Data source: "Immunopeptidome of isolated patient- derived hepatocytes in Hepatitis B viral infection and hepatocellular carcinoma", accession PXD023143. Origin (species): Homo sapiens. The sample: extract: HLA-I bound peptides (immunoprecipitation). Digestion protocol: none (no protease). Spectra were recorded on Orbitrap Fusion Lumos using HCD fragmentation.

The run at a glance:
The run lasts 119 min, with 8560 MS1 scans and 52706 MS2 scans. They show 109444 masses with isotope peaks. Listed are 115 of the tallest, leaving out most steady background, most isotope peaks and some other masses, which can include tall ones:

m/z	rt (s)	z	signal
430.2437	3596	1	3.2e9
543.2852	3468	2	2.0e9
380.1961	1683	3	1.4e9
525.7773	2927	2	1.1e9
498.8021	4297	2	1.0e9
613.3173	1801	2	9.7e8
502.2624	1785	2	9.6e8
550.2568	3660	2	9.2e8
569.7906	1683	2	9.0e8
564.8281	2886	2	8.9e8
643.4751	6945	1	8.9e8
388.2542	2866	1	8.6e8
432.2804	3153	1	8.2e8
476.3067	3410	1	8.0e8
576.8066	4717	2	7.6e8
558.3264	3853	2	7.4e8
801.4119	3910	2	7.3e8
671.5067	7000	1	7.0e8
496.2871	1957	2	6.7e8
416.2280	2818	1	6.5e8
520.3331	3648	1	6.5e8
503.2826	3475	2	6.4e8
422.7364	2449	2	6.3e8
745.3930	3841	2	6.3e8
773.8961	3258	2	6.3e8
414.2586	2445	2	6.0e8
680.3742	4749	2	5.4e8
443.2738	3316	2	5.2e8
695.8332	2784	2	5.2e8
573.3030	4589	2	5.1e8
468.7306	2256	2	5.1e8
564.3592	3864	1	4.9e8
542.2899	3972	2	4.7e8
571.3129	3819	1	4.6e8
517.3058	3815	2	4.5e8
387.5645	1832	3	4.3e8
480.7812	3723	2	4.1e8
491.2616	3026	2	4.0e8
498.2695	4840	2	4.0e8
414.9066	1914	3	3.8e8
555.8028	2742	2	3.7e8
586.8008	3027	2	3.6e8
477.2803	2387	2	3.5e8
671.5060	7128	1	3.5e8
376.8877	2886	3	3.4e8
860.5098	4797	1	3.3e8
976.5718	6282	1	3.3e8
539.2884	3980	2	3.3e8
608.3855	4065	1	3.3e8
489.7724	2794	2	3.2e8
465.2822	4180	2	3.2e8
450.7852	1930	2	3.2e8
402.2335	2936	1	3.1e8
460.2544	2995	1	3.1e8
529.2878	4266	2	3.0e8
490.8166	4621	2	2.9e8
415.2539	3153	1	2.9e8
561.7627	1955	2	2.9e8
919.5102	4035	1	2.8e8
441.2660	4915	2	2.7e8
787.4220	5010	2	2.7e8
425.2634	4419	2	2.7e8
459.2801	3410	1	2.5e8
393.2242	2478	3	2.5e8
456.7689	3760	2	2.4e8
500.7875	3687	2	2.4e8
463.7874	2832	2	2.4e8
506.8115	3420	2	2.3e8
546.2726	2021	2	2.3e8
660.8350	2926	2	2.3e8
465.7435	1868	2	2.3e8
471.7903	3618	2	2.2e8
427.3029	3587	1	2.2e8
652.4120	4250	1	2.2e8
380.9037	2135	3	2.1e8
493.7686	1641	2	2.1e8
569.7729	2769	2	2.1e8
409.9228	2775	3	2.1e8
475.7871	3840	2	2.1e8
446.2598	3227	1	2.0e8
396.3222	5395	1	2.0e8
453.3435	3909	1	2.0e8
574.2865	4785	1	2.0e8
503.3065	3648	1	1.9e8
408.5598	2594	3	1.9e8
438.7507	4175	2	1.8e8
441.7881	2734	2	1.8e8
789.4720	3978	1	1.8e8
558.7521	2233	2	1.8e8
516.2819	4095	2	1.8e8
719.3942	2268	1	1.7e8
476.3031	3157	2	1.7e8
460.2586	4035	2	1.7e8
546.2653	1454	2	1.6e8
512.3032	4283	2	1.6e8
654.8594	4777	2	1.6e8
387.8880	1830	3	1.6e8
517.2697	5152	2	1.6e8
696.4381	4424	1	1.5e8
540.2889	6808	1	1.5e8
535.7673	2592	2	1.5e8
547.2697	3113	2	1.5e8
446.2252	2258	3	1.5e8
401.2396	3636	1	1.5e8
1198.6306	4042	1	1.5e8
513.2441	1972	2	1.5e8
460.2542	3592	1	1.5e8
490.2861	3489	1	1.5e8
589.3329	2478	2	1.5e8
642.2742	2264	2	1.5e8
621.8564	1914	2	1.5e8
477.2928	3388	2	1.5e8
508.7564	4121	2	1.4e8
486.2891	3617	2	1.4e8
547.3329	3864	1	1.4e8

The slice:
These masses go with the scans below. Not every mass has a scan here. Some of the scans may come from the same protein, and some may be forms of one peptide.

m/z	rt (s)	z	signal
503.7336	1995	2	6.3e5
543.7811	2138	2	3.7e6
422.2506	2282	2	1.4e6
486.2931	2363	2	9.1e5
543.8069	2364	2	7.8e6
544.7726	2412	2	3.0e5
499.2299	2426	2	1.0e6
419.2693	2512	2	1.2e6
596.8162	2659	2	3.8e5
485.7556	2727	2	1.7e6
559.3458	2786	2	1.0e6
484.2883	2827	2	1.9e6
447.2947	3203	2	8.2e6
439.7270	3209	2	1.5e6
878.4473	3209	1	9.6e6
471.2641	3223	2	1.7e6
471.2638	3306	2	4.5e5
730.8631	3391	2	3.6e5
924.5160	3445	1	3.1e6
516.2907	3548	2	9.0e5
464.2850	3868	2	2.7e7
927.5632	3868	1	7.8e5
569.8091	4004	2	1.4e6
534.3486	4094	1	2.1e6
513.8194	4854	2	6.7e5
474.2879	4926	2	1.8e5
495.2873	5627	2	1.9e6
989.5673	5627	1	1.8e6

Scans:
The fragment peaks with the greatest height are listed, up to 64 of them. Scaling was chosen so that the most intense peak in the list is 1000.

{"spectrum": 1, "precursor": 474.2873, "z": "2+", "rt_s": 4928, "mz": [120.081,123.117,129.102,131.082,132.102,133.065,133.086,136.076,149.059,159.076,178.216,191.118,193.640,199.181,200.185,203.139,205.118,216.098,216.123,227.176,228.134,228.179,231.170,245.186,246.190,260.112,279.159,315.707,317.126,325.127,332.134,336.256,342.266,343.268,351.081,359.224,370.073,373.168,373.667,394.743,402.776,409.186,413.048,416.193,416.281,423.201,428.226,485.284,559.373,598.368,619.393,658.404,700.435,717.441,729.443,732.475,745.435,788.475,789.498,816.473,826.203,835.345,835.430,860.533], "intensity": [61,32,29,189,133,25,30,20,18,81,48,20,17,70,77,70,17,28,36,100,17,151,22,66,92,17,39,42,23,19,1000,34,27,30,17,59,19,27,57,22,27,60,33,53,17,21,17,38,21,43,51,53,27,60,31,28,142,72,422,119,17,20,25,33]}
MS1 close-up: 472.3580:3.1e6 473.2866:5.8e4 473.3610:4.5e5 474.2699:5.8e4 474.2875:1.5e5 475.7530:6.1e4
Identified fragments: 132.102 y1 | 203.139 y2 | 619.393 y5 | 732.475 y6 | 789.498 y7 | 860.533 y8 | 159.076 b2 | 216.098 b3 | 485.284 b5 | 598.368 b6 | 745.435 b7 | 816.473 b8 | 131.082 a2 | 717.441 a7 | 788.475 a8 | 120.081 imm. F
ID: SAGLRLFAL (99%)
Source protein: DNA-dependent protein kinase catalytic subunit (PRKDC, P78527)

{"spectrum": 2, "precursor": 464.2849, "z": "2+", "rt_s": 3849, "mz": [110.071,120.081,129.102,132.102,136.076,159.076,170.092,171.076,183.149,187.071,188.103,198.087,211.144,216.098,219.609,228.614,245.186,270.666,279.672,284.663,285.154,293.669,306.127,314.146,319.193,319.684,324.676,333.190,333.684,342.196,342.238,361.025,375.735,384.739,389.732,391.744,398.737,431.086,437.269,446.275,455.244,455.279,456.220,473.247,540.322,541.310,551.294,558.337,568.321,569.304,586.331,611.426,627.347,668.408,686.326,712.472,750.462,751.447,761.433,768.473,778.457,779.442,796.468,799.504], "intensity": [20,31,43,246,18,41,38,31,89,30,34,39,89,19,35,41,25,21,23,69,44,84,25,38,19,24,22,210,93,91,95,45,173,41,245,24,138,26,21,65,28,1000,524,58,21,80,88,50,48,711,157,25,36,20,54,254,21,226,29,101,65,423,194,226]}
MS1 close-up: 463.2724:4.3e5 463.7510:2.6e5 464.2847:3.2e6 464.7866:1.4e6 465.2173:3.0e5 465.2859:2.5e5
Identified fragments: 132.102 y1 | 245.186 y2 | 342.238 y3 | 611.426 y5 | 712.472 y6 | 799.504 y7 | 216.098 b2 | 473.247 b4 | 586.331 b5 | 293.669 b5^2 | 342.196 b6^2 | 796.468 b7 | 398.737 b7^2 | 391.744 y7-17^2 | 198.087 b2-18 | 456.220 b4-17 | 228.614 b4-17^2 | 568.321 b5-18 | 569.304 b5-17 | 284.663 b5-18^2 | 285.154 b5-17^2 | 333.190 b6-18^2 | 333.684 b6-17^2 | 778.457 b7-18 | 779.442 b7-17 | 389.732 b7-18^2 | 188.103 a2 | 558.337 a5 | 768.473 a7 | 455.279 prec-18^2 | 183.149 internal-LP-28 | 211.144 internal-LP
ID: QSTRLPLI (99%)
Source protein: DNA-dependent protein kinase catalytic subunit (PRKDC, P78527)

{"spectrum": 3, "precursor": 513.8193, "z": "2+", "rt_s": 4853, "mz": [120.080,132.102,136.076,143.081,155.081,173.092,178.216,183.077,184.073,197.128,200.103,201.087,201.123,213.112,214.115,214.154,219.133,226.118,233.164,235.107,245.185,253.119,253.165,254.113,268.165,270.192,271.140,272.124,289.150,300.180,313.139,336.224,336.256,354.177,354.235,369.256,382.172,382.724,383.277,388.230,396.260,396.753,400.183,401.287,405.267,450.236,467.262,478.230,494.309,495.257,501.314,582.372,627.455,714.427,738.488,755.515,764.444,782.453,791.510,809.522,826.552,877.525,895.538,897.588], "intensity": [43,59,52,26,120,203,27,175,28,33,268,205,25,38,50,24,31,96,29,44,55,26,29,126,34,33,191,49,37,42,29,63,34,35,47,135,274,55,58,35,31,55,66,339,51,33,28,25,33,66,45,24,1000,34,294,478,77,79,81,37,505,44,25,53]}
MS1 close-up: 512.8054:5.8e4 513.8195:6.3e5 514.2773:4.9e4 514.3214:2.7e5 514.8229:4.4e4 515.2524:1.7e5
Identified fragments: 132.102 y1 | 245.185 y2 | 401.287 y3 | 627.455 y5 | 755.515 y6 | 826.552 y7 | 897.588 y8 | 201.087 b2 | 272.124 b3 | 400.183 b4 | 782.453 b7 | 895.538 b8 | 383.277 y3-18 | 738.488 y6-17 | 809.522 y7-17 | 405.267 y7-17^2 | 183.077 b2-18 | 254.113 b3-18 | 382.172 b4-18 | 495.257 b5-18 | 764.444 b7-18 | 382.724 b7-18^2 | 877.525 b8-18 | 173.092 a2 | 143.081 internal-AA | 200.103 internal-AQ | 270.192 internal-LR | 271.140 internal-AAQ
ID: EAAQILRLL (99%)
Source protein: RNA transcription, translation and transport factor protein (RTRAF, Q9Y224)

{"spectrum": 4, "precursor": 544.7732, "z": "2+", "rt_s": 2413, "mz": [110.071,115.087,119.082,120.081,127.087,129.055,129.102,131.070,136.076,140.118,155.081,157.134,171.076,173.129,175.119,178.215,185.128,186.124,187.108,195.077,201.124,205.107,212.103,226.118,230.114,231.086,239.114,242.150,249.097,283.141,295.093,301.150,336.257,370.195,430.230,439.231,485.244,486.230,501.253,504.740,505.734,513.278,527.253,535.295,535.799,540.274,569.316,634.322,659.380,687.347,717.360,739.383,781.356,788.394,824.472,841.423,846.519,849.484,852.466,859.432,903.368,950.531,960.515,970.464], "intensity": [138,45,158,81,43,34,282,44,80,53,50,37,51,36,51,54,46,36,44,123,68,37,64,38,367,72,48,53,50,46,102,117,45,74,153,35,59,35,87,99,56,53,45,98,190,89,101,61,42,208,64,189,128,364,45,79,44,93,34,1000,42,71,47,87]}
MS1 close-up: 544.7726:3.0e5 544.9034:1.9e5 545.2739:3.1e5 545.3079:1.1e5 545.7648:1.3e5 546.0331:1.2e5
Identified fragments: 439.231 y3 | 540.274 y4 | 687.347 y5 | 788.394 y6 | 859.432 y7 | 230.114 b2 | 301.150 b3 | 841.423 y7-18 | 970.464 y8-17 | 485.244 y8-18^2 | 212.103 b2-18 | 283.141 b3-18 | 120.081 imm. F | 136.076 imm. Y
ID: TQATFTRTY (99%)
Source protein: Protein TASOR 2 (TASOR2, Q5VWN6)

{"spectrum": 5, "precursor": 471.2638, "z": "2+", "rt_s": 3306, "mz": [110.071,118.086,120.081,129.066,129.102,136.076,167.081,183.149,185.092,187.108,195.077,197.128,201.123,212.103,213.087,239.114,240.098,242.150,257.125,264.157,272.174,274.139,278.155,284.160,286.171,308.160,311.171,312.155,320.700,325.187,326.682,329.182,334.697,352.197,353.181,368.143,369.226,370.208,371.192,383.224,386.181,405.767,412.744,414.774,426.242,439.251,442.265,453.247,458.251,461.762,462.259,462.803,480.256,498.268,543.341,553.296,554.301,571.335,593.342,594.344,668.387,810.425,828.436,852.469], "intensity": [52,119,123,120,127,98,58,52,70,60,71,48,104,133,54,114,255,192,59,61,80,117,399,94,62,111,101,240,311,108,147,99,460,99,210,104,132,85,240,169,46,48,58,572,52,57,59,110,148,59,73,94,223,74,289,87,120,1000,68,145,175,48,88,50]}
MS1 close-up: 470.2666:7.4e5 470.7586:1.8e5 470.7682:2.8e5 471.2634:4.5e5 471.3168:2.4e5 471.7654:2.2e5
Identified fragments: 274.139 y3 | 371.192 y4 | 828.436 y8 | 571.335 b5 | 286.171 b5^2 | 668.387 b6 | 334.697 b6^2 | 383.224 b7^2 | 852.469 b8 | 353.181 y4-18 | 810.425 y8-18 | 183.149 a2 | 543.341 a5 | 462.259 prec-18^2 | 458.251 internal-PRGF | 120.081 imm. F
ID: LPRGFPPSA (98%)
Source protein: DNA-dependent protein kinase catalytic subunit (PRKDC, P78527)

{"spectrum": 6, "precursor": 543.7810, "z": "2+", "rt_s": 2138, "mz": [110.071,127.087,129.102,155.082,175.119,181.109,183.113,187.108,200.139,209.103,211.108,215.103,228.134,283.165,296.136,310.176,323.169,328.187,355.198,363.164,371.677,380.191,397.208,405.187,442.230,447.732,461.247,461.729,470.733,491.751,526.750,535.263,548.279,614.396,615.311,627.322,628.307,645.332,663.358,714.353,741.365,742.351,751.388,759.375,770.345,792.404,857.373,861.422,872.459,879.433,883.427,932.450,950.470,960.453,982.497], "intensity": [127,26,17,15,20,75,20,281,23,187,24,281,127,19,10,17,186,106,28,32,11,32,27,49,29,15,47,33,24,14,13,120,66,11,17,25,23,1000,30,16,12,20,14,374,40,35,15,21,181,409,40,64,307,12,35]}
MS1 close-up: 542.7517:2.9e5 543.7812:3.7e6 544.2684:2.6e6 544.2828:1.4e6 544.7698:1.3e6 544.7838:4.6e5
Identified fragments: 175.119 y1 | 461.247 y4 | 548.279 y5 | 645.332 y6 | 323.169 y6^2 | 759.375 y7 | 380.191 y7^2 | 872.459 y8 | 215.103 b2 | 328.187 b3 | 442.230 b4 | 627.322 y6-18 | 628.307 y6-17 | 741.365 y7-18 | 742.351 y7-17 | 371.677 y7-17^2 | 310.176 b3-18 | 187.108 a2 | 535.263 prec-17^2 | 200.139 internal-LN-28 | 228.134 internal-LN
ID: DVLNPSGTQR (99%)
Source protein: Protein transport protein Sec16A (SEC16A, O15027)
Probably mixed in: HASENNRIF, 2+, precursor 544.27. Ions: 209.103 b2 | 296.136 b3 | 663.358 y5 | 792.404 y6 | 879.433 y7 | 950.470 y8

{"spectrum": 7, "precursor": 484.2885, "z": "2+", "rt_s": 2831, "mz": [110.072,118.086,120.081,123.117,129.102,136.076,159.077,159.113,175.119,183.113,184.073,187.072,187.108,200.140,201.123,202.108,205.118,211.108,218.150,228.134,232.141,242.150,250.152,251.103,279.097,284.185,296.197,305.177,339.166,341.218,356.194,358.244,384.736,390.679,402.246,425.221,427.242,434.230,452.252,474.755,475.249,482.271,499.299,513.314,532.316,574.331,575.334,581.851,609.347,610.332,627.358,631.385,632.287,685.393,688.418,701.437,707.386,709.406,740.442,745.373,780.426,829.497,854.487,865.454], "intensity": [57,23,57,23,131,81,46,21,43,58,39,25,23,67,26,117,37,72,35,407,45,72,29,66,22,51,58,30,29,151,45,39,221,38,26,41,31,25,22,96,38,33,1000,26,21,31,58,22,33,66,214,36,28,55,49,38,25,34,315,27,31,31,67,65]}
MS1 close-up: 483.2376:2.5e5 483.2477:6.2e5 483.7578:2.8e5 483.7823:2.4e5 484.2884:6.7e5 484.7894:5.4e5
Identified fragments: 175.119 y1 | 232.141 y2 | 402.246 y4 | 499.299 y5 | 250.152 y5^2 | 627.358 y6 | 740.442 y7 | 854.487 y8 | 228.134 b2 | 341.218 b3 | 482.271 y5-17 | 610.332 y6-17 | 211.108 b2-17 | 452.252 b4-17 | 200.140 a2 | 242.150 internal-LQ | 356.194 internal-NLQ
ID: LNLQPAVGR (99%)
Source protein: Cocaine esterase (CES2, O00748)

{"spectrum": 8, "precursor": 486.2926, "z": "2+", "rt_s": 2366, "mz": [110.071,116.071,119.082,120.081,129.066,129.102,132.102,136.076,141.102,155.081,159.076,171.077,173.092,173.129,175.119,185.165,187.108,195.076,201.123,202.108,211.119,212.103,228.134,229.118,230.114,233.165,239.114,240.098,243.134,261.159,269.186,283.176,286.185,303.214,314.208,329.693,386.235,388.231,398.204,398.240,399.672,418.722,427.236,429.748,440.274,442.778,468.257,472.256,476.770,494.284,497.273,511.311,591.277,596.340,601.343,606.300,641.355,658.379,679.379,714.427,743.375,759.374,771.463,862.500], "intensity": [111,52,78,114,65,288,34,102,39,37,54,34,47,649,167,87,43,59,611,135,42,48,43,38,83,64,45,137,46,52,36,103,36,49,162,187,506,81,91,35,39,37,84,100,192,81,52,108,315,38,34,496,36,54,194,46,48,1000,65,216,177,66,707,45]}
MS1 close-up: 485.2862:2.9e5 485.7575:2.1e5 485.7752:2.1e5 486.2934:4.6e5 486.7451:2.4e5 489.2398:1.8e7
Identified fragments: 175.119 y1 | 303.214 y2 | 440.274 y3 | 511.311 y4 | 658.379 y5 | 329.693 y5^2 | 771.463 y6 | 386.235 y6^2 | 442.778 y7^2 | 201.123 b2 | 314.208 b3 | 286.185 y2-17 | 494.284 y4-17 | 641.355 y5-17 | 173.129 a2 | 233.165 internal-LF-28 | 261.159 internal-LF | 110.071 imm. H | 120.081 imm. F
ID: SLLFAHKR (99%)
Source protein: DNA-dependent protein kinase catalytic subunit (PRKDC, P78527)

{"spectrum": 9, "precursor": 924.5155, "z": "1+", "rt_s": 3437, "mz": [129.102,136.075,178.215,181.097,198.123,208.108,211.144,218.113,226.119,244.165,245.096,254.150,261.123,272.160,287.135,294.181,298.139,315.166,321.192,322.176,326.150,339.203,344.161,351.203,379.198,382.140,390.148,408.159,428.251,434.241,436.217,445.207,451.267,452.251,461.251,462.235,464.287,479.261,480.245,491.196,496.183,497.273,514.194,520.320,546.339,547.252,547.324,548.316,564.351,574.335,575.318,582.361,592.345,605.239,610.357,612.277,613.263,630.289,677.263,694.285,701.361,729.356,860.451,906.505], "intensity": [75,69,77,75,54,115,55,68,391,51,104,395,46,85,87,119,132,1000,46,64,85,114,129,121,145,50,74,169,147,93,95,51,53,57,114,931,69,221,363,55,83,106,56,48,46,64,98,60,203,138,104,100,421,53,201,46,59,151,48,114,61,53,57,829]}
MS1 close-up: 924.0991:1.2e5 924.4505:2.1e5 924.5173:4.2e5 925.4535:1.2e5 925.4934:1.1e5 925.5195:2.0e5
Identified fragments: 218.113 y2 | 315.166 y3 | 428.251 y4 | 226.119 b2 | 339.203 b3 | 497.273 b5 | 610.357 b6 | 379.198 b4-17 | 479.261 b5-18 | 480.245 b5-17 | 592.345 b6-18 | 198.123 a2 | 582.361 a6 | 906.505 prec-18 | 211.144 internal-PL | 254.150 internal-LGT-18 | 272.160 internal-LGT
ID: QPLGTLPQA (99%)
Source protein: Poly(U)-binding-splicing factor PUF60 (PUF60, Q9UHX1)

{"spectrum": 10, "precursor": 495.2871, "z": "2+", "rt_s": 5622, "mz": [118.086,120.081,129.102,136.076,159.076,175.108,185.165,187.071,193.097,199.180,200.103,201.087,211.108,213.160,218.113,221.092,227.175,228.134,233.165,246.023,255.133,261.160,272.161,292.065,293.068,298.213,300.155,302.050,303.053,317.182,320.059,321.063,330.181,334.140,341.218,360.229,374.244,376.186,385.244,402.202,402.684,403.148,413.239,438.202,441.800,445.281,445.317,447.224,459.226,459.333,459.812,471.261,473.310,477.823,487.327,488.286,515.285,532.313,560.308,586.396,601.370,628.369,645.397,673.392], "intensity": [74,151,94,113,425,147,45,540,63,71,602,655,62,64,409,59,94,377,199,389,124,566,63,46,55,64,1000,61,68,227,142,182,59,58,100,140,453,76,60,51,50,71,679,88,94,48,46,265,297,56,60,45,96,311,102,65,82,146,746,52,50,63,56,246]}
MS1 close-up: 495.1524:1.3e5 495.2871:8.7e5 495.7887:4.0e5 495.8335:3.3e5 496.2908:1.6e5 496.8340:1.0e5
Identified fragments: 218.113 y2 | 317.182 y3 | 187.071 b2 | 300.155 b3 | 413.239 b4 | 560.308 b5 | 673.392 b6 | 200.103 y2-18 | 201.087 y2-17 | 159.076 a2 | 272.161 a3 | 385.244 a4 | 532.313 a5 | 645.397 a6 | 185.165 internal-IV-28 | 199.180 internal-LI-28 | 213.160 internal-IV | 227.175 internal-LI | 228.134 internal-VQ | 233.165 internal-IF-28 | 261.160 internal-IF | 298.213 internal-ALI | 341.218 internal-IVQ | 360.229 internal-FIV | 374.244 internal-LIF | 445.281 internal-ALIF | 473.310 internal-IFIV | 487.327 internal-LIFI | 488.286 internal-FIVQ | 120.081 imm. F
ID: DALIFIVQA (95%)
Source protein: Catenin delta-1 (CTNND1, O60716)

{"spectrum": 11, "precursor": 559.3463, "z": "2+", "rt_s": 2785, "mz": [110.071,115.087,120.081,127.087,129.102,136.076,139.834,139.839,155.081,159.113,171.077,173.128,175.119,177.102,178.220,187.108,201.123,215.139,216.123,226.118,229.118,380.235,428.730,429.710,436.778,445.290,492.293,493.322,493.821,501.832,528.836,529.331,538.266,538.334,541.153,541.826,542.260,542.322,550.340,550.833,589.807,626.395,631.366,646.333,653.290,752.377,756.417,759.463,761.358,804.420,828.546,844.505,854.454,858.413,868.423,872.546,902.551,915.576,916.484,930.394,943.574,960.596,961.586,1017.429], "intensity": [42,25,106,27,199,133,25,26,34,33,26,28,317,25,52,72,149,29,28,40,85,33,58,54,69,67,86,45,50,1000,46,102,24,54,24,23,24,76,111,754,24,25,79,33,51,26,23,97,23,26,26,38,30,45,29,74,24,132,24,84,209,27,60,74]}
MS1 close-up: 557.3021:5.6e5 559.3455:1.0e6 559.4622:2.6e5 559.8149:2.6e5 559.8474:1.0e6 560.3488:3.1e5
Identified fragments: 175.119 y1 | 492.293 y4 | 445.290 y7^2 | 501.832 y8^2 | 229.118 b2 | 626.395 b5 | 844.505 b7 | 943.574 b8 | 631.366 y5-17 | 759.463 y6-17 | 380.235 y6-17^2 | 872.546 y7-17 | 436.778 y7-17^2 | 493.322 y8-17^2 | 201.123 a2 | 915.576 a8 | 550.340 prec-18^2 | 550.833 prec-17^2 | 120.081 imm. F | 493.821 y8-17^2 iso1
ID: DLLKRAFVR (98%)
Source protein: DNA-dependent protein kinase catalytic subunit (PRKDC, P78527)

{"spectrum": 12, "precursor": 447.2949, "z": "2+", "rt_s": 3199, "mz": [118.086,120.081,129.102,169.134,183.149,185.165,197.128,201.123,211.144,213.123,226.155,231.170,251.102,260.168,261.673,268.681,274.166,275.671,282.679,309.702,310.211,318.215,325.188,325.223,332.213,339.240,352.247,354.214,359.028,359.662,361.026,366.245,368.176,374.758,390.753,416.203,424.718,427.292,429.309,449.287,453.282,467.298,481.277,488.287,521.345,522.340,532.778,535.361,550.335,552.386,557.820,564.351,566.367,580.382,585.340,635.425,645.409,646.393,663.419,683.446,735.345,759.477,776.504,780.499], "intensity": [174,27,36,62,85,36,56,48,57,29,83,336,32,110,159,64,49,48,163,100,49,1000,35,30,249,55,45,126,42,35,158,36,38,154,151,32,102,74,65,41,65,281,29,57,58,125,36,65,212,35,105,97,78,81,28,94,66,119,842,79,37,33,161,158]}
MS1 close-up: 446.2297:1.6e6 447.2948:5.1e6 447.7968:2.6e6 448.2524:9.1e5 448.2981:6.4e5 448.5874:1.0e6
Identified fragments: 118.086 y1 | 231.170 y2 | 427.292 y4 | 683.446 y6 | 780.499 y7 | 390.753 y7^2 | 211.144 b2 | 339.240 b3 | 467.298 b4 | 564.351 b5 | 282.679 b5^2 | 663.419 b6 | 332.213 b6^2 | 776.504 b7 | 449.287 b4-18 | 274.166 b5-17^2 | 645.409 b6-18 | 646.393 b6-17 | 759.477 b7-17 | 183.149 a2 | 635.425 a6 | 169.134 internal-PV-28 | 197.128 internal-PV | 226.155 internal-PK | 310.211 internal-PVI | 325.188 internal-QPV | 354.214 internal-PKQ | 453.282 internal-KQPV | 550.335 internal-PKQPV
ID: LPKQPVIV (99%)
Source protein: Large ribosomal subunit protein uL15 (RPL27A, P46776)

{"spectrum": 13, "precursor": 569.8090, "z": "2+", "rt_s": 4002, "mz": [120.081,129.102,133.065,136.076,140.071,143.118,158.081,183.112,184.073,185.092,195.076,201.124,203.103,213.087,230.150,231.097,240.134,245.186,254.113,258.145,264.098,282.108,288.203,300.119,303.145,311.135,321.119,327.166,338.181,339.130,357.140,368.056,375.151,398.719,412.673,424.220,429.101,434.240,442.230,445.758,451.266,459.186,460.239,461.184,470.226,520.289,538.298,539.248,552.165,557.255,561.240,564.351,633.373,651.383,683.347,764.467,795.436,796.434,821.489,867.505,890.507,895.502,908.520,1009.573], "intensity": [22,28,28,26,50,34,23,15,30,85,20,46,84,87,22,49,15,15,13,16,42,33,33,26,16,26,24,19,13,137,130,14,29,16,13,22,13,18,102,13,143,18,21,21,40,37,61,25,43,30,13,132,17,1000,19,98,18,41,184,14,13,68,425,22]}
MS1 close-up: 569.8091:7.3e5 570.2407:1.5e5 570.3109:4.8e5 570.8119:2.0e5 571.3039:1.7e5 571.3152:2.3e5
Identified fragments: 288.203 y2 | 451.266 y3 | 564.351 y4 | 651.383 y5 | 764.467 y6 | 821.489 y7 | 908.520 y8 | 1009.573 y9 | 231.097 b2 | 375.151 b4 | 434.240 y3-17 | 633.373 y5-18 | 890.507 y8-18 | 445.758 y8-18^2 | 213.087 b2-18 | 300.119 b3-18 | 357.140 b4-18 | 470.226 b5-18 | 557.255 b6-18 | 203.103 a2 | 183.112 internal-IS-18 | 201.124 internal-IS | 240.134 internal-SGI-18 | 258.145 internal-SGI | 520.289 internal-SIYR | 136.076 imm. Y
ID: ETSGISIYRL (99%)
Source protein: Phosphatidylcholine transfer protein (PCTP, Q9UKL6)

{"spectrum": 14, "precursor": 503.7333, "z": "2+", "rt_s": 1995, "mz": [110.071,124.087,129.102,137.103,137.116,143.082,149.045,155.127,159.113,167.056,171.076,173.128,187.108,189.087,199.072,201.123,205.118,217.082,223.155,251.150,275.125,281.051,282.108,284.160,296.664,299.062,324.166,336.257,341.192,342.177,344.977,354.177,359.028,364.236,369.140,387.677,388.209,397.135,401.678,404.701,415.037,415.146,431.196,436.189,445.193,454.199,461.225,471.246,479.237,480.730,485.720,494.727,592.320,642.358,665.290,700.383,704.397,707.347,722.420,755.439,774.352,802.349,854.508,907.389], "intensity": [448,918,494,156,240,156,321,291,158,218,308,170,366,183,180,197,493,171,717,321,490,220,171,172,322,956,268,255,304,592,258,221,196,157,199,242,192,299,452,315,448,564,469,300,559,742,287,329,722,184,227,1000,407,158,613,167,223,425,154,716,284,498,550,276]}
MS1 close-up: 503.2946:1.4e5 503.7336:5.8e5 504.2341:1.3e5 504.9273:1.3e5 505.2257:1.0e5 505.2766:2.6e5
Identified fragments: 205.118 y2 | 342.177 y3 | 479.237 y4 | 592.320 y5 | 296.664 y5^2 | 707.347 y6 | 354.177 y6^2 | 404.701 y7^2 | 199.072 b2 | 415.146 b4 | 665.290 b6 | 802.349 b7 | 401.678 b7^2 | 445.193 b8^2 | 187.108 y2-18 | 324.166 y3-18 | 461.225 y4-18 | 282.108 b3-18 | 397.135 b4-18 | 436.189 b8-18^2 | 171.076 a2 | 774.352 a7 | 494.727 prec-18^2 | 189.087 internal-ST | 217.082 internal-TD | 223.155 internal-LH-28 | 251.150 internal-LH | 275.125 internal-HH | 388.209 internal-LHH | 110.071 imm. H
ID: [Gln->pyro-Glu]-QSTDLHHSV (99%)
Source protein: DNA-dependent protein kinase catalytic subunit (PRKDC, P78527)

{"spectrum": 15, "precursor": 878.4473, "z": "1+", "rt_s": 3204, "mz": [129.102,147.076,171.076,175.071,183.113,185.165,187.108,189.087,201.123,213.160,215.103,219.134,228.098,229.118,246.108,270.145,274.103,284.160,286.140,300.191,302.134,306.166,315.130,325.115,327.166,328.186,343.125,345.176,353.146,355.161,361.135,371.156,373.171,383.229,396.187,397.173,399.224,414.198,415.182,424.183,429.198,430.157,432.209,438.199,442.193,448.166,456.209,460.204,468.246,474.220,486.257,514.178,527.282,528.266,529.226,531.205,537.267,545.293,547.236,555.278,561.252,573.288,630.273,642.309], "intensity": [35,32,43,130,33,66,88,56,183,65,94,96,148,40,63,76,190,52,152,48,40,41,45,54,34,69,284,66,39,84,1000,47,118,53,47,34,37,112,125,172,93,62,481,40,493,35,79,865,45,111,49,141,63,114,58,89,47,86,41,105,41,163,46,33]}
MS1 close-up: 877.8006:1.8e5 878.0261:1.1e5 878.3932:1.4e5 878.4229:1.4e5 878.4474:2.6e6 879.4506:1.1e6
Identified fragments: 219.134 y2 | 306.166 y3 | 175.071 b2 | 246.108 b3 | 361.135 b4 | 460.204 b5 | 573.288 b6 | 201.123 y2-18 | 343.125 b4-18 | 442.193 b5-18 | 555.278 b6-18 | 642.309 b7-18 | 147.076 a2 | 432.209 a5 | 545.293 a6 | 171.076 internal-ST-18 | 185.165 internal-VI-28 | 187.108 internal-DV-28 | 189.087 internal-ST | 213.160 internal-VI | 215.103 internal-DV | 274.103 internal-SAD | 286.140 internal-ADV | 300.191 internal-VIS | 328.186 internal-DVI | 373.171 internal-SADV | 399.224 internal-ADVI
ID: SSADVISTV (95%)
Source protein: Cocaine esterase (CES2, O00748)

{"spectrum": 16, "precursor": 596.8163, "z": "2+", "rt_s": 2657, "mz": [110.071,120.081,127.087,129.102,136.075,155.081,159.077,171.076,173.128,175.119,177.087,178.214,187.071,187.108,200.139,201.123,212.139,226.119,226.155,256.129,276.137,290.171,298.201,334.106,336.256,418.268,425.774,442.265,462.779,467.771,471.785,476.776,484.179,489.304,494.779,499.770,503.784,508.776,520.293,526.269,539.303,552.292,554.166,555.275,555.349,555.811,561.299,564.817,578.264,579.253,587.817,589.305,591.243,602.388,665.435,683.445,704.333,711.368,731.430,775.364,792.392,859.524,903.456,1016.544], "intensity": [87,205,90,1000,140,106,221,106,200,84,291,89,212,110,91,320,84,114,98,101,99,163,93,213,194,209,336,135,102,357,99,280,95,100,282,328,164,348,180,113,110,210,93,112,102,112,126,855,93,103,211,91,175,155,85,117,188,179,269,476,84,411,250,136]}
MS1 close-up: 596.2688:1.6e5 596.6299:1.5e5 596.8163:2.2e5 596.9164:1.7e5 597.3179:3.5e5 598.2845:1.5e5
Identified fragments: 177.087 y2 | 290.171 y3 | 418.268 y4 | 489.304 y5 | 602.388 y6 | 731.430 y7 | 859.524 y8 | 503.784 y9^2 | 539.303 y10^2 | 187.071 b2 | 334.106 b3 | 591.243 b5 | 704.333 b6 | 775.364 b7 | 903.456 b8 | 1016.544 b9 | 508.776 b9^2 | 552.292 b10^2 | 471.785 y9-64^2 | 494.779 y9-18^2 | 711.368 b7-64 | 499.770 b9-18^2 | 159.077 a2 | 564.817 prec-64^2 | 173.128 internal-LS-28 | 200.139 internal-AK | 201.123 internal-LS | 276.137 internal-M[Oxidation]K | 442.265 internal-KELA
ID: DAM[Oxidation]KELAKLSA (99%)
Source protein: Engulfment and cell motility protein 2 (ELMO2, Q96JJ3)

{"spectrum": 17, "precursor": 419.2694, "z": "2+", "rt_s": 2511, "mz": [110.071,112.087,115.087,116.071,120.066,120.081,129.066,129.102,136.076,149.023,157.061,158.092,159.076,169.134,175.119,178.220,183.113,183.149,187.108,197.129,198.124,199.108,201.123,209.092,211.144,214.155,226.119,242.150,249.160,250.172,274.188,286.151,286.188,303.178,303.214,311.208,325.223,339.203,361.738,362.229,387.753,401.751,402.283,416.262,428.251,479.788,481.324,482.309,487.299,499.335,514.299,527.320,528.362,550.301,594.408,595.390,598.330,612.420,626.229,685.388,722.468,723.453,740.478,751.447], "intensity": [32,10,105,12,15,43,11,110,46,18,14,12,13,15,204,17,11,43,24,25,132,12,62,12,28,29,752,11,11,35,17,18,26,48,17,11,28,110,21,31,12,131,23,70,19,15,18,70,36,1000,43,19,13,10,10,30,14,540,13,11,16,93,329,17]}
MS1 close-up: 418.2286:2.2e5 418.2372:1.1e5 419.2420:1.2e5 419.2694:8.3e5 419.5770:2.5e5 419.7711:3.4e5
Identified fragments: 175.119 y1 | 303.214 y2 | 402.283 y3 | 499.335 y4 | 250.172 y4^2 | 612.420 y5 | 740.478 y6 | 226.119 b2 | 339.203 b3 | 158.092 y1-17 | 286.188 y2-17 | 481.324 y4-18 | 482.309 y4-17 | 595.390 y5-17 | 723.453 y6-17 | 362.229 y6-17^2 | 209.092 b2-17 | 198.124 a2 | 311.208 a3 | 169.134 internal-PV-28 | 183.149 internal-IP-28 | 197.129 internal-PV | 211.144 internal-IP | 214.155 internal-QI-28 | 242.150 internal-QI | 325.223 internal-PVK | 112.087 imm. R-17
ID: PQIPVKR (90%)

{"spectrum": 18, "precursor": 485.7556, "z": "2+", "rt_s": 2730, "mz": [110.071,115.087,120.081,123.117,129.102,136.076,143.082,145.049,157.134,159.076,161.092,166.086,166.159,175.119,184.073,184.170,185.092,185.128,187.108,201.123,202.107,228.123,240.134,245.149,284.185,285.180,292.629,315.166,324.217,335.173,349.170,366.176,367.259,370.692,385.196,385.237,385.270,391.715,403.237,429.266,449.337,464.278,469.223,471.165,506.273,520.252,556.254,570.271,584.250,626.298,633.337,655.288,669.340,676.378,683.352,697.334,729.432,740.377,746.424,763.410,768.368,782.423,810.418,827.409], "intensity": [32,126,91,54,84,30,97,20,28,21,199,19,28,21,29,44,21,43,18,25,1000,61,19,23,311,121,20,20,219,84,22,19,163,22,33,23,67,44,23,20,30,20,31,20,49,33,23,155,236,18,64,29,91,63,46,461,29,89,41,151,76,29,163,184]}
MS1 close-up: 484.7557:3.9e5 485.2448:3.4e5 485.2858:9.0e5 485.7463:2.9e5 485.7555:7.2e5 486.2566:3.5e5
Identified fragments: 161.092 y2 | 185.128 b2 | 469.223 b4 | 584.250 b5 | 292.629 b5^2 | 697.334 b6 | 349.170 b6^2 | 810.418 b7 | 768.368 y7-18 | 520.252 b5-64 | 633.337 b6-64 | 746.424 b7-64 | 157.134 a2 | 556.254 a5 | 669.340 a6 | 782.423 a7 | 366.176 internal-HDI | 471.165 internal-AM[Oxidation]HD | 110.071 imm. H
ID: IAM[Oxidation]HDIIAA (99%)
Source protein: DNA-dependent protein kinase catalytic subunit (PRKDC, P78527)
Probably mixed in: AASGLTRM[Oxidation]F, 2+, precursor 485.24. Ions: 143.082 b2 | 166.086 y1 | 570.271 y4 | 683.352 y5 | 740.377 y6 | 827.409 y7

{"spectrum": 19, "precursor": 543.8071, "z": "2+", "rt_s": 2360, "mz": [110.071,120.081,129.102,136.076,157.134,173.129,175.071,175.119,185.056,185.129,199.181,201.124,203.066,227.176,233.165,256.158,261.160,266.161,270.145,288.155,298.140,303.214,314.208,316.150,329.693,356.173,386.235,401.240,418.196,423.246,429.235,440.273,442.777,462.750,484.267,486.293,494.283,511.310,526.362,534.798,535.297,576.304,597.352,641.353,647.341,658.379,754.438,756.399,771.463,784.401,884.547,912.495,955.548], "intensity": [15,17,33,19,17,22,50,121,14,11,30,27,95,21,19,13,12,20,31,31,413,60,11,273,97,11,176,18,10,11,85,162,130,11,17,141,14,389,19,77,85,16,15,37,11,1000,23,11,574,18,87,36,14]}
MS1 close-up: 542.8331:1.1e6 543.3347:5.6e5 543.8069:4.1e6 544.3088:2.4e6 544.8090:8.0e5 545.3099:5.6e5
Compared with scan 8, this peptide measures about 115.03 Da heavier. Recurring here: that scan's y2, y3, y4, y5, y5^2, y6, y6^2 and y7^2. Moved by the same mass: that scan's b2 to 316.150 (b3 here), b3 to 429.235 (b4 here).
Identified fragments: 175.119 y1 | 303.214 y2 | 440.273 y3 | 511.310 y4 | 256.158 y4^2 | 658.379 y5 | 329.693 y5^2 | 771.463 y6 | 386.235 y6^2 | 884.547 y7 | 442.777 y7^2 | 486.293 y8^2 | 203.066 b2 | 316.150 b3 | 429.235 b4 | 576.304 b5 | 647.341 b6 | 784.401 b7 | 912.495 b8 | 423.246 y3-17 | 494.283 y4-17 | 641.353 y5-17 | 754.438 y6-17 | 185.056 b2-18 | 298.140 b3-18 | 175.071 a2 | 288.155 a3 | 401.240 a4 | 534.798 prec-18^2 | 535.297 prec-17^2 | 173.129 internal-SL-28 | 199.181 internal-LL-28 | 201.124 internal-SL | 227.176 internal-LL | 233.165 internal-LF-28 | 261.160 internal-LF | 266.161 internal-HK | 314.208 internal-SLL | 356.173 internal-FAH | 484.267 internal-FAHK | 110.071 imm. H | 120.081 imm. F
ID: DSLLFAHKR (99%)
Source protein: DNA-dependent protein kinase catalytic subunit (PRKDC, P78527)

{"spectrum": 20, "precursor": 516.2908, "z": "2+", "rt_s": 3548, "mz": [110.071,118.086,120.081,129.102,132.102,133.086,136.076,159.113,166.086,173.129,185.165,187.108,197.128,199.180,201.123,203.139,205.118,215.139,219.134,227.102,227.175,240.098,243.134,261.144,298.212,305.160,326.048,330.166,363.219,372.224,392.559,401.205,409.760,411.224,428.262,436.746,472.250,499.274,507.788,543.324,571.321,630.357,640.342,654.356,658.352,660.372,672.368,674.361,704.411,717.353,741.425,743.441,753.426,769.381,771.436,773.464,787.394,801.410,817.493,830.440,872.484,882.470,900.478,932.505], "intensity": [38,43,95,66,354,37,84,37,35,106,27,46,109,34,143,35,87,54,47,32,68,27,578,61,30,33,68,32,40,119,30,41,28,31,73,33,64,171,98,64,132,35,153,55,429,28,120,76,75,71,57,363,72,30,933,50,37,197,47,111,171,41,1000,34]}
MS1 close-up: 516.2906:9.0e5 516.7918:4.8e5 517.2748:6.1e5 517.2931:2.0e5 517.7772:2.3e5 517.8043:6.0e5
Identified fragments: 132.102 y1 | 261.144 y2 | 932.505 y8 | 187.108 b2 | 472.250 b4 | 571.321 b5 | 658.352 b6 | 771.436 b7 | 900.478 b8 | 243.134 y2-18 | 640.342 b6-18 | 753.426 b7-18 | 882.470 b8-18 | 159.113 a2 | 543.324 a5 | 630.357 a6 | 743.441 a7 | 872.484 a8 | 173.129 internal-SL-28 | 201.123 internal-SL | 330.166 internal-SLE
ID: VSREVSLEL (99%)
Source protein: Protein TASOR 2 (TASOR2, Q5VWN6)

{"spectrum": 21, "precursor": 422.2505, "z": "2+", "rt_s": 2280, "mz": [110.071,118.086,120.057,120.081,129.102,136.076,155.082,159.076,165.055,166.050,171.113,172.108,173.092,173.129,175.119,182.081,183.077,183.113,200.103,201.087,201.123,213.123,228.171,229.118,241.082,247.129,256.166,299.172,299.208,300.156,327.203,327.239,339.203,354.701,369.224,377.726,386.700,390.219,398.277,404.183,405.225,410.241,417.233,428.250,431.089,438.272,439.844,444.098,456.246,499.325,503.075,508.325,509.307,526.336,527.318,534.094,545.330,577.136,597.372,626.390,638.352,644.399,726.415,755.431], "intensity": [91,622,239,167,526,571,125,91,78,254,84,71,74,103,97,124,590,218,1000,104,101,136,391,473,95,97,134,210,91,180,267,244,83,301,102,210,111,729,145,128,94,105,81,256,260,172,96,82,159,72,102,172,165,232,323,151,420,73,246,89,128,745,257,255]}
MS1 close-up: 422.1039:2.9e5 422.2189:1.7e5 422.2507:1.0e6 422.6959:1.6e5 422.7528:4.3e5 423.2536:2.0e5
Identified fragments: 118.086 y1 | 247.129 y2 | 417.233 y4 | 545.330 y5 | 644.399 y6 | 200.103 b2 | 299.172 b3 | 526.336 b5 | 597.372 b6 | 726.415 b7 | 229.118 y2-18 | 300.156 y3-18 | 527.318 y5-18 | 626.390 y6-18 | 755.431 y7-17 | 377.726 y7-18^2 | 183.077 b2-17 | 410.241 b4-17 | 508.325 b5-18 | 509.307 b5-17 | 172.108 a2 | 171.113 internal-VA | 173.092 internal-AE-28 | 201.087 internal-AE | 228.171 internal-VK | 299.208 internal-KVA | 327.239 internal-VKV | 398.277 internal-VKVA | 428.250 internal-KVAE
ID: AQVKVAEV (99%)
Source protein: Mitochondrial proton/calcium exchanger protein (LETM1, O95202)

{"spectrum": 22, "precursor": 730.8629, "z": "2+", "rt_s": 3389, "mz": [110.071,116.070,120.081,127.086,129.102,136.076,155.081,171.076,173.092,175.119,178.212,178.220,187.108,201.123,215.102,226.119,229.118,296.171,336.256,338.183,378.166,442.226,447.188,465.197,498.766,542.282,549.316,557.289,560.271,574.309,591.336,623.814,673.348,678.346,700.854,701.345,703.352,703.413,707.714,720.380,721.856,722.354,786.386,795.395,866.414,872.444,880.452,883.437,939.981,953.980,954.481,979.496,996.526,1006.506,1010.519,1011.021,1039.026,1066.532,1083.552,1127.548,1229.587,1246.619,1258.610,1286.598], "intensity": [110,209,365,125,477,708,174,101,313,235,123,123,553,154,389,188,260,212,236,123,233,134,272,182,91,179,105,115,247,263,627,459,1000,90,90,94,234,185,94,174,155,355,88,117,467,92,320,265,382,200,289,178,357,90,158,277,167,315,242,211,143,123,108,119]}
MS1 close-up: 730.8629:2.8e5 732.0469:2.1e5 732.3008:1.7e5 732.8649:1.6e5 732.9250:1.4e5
Identified fragments: 175.119 y1 | 338.183 y2 | 591.336 y4 | 720.380 y5 | 883.437 y6 | 442.226 y6^2 | 996.526 y7 | 498.766 y7^2 | 1083.552 y8 | 542.282 y8^2 | 1246.619 y9 | 623.814 y9^2 | 673.348 y10^2 | 215.102 b2 | 378.166 b3 | 465.197 b4 | 1286.598 b10 | 574.309 y4-17 | 703.352 y5-17 | 866.414 y6-17 | 979.496 y7-17 | 1066.532 y8-17 | 1229.587 y9-17 | 447.188 b4-18 | 560.271 b5-18 | 187.108 a2 | 1258.610 a10 | 721.856 prec-18^2 | 722.354 prec-17^2 | 201.123 internal-SL | 136.076 imm. Y
ID: DVYSLYEPRYR (99%)
Source protein: Protein transport protein Sec16A (SEC16A, O15027)

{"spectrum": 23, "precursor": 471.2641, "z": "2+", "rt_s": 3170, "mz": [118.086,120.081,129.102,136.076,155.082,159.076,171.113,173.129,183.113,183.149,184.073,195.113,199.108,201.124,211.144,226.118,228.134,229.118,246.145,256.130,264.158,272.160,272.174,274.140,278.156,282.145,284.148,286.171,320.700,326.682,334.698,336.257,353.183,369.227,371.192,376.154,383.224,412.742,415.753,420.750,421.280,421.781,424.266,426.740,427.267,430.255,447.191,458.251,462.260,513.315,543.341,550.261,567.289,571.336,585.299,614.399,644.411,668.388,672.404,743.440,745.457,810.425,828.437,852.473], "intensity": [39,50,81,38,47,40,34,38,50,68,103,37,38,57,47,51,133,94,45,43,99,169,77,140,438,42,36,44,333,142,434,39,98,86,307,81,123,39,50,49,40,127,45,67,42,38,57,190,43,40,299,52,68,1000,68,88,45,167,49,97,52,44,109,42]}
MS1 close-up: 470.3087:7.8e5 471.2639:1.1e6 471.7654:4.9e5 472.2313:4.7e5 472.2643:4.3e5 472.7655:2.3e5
The same precursor as scan 5, but 2 min earlier. The peaks in common include that scan's b5^2, b6, b6^2, b7^2, b8, y3, y4 and y8.
Identified fragments: 274.140 y3 | 371.192 y4 | 828.437 y8 | 211.144 b2 | 424.266 b4 | 571.336 b5 | 286.171 b5^2 | 668.388 b6 | 334.698 b6^2 | 383.224 b7^2 | 852.473 b8 | 426.740 b8^2 | 159.076 y2-18 | 256.130 y3-18 | 353.183 y4-18 | 810.425 y8-18 | 183.149 a2 | 543.341 a5 | 462.260 prec-18^2 | 195.113 internal-PP | 282.145 internal-PPS | 458.251 internal-PRGF | 120.081 imm. F
ID: LPRGFPPSA (99%)
Source protein: DNA-dependent protein kinase catalytic subunit (PRKDC, P78527)

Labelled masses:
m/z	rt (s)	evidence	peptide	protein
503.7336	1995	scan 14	[Gln->pyro-Glu]-QSTDLHHSV	PRKDC
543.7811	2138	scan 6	DVLNPSGTQR	SEC16A
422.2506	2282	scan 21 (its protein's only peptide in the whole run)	AQVKVAEV	LETM1 (rests on one peptide)
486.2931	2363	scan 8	SLLFAHKR	PRKDC
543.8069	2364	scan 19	DSLLFAHKR	PRKDC
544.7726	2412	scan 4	TQATFTRTY	TASOR2
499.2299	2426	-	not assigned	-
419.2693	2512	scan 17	PQIPVKR	-
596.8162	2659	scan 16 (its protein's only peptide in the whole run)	DAM[Oxidation]KELAKLSA	ELMO2 (rests on one peptide)
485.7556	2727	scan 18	IAM[Oxidation]HDIIAA	PRKDC
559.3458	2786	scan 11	DLLKRAFVR	PRKDC
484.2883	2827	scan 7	LNLQPAVGR	CES2
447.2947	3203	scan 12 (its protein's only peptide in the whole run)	LPKQPVIV	RPL27A (rests on one peptide)
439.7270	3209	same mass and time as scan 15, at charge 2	SSADVISTV	CES2
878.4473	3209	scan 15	SSADVISTV	CES2
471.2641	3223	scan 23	LPRGFPPSA	PRKDC
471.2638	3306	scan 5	LPRGFPPSA	PRKDC
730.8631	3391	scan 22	DVYSLYEPRYR	SEC16A
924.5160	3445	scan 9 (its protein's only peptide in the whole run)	QPLGTLPQA	PUF60 (rests on one peptide)
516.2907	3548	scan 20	VSREVSLEL	TASOR2
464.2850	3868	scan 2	QSTRLPLI	PRKDC
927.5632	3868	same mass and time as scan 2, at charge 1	QSTRLPLI	PRKDC
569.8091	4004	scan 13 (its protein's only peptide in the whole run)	ETSGISIYRL	PCTP (rests on one peptide)
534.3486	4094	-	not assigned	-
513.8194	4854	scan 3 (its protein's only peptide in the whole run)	EAAQILRLL	RTRAF (rests on one peptide)
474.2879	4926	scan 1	SAGLRLFAL	PRKDC
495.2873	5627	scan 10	DALIFIVQA	CTNND1
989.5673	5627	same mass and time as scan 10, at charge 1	DALIFIVQA	CTNND1

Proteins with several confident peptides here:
- Scans 1, 2, 5, 8, 11, 14, 18, 19 and 23: 8 peptides of DNA-dependent protein kinase catalytic subunit (PRKDC, P78527). These scans cover residues 269-277, 656-663, 1153-1161, 1301-1309, 1471-1479, 2676-2684 and 3881-3889 of its 4128 residues.
- Scans 4 and 20: 2 peptides of Protein TASOR 2 (TASOR2, Q5VWN6). These scans cover residues 973-981 and 1267-1275 of its 2430 residues.
- Scans 6 and 22: 2 peptides of Protein transport protein Sec16A (SEC16A, O15027). These scans cover residues 1190-1200 and 2195-2204 of its 2357 residues.
- Scans 7 and 15: 2 peptides of Cocaine esterase (CES2, O00748). These scans cover residues 265-273 and 520-528 of its 559 residues.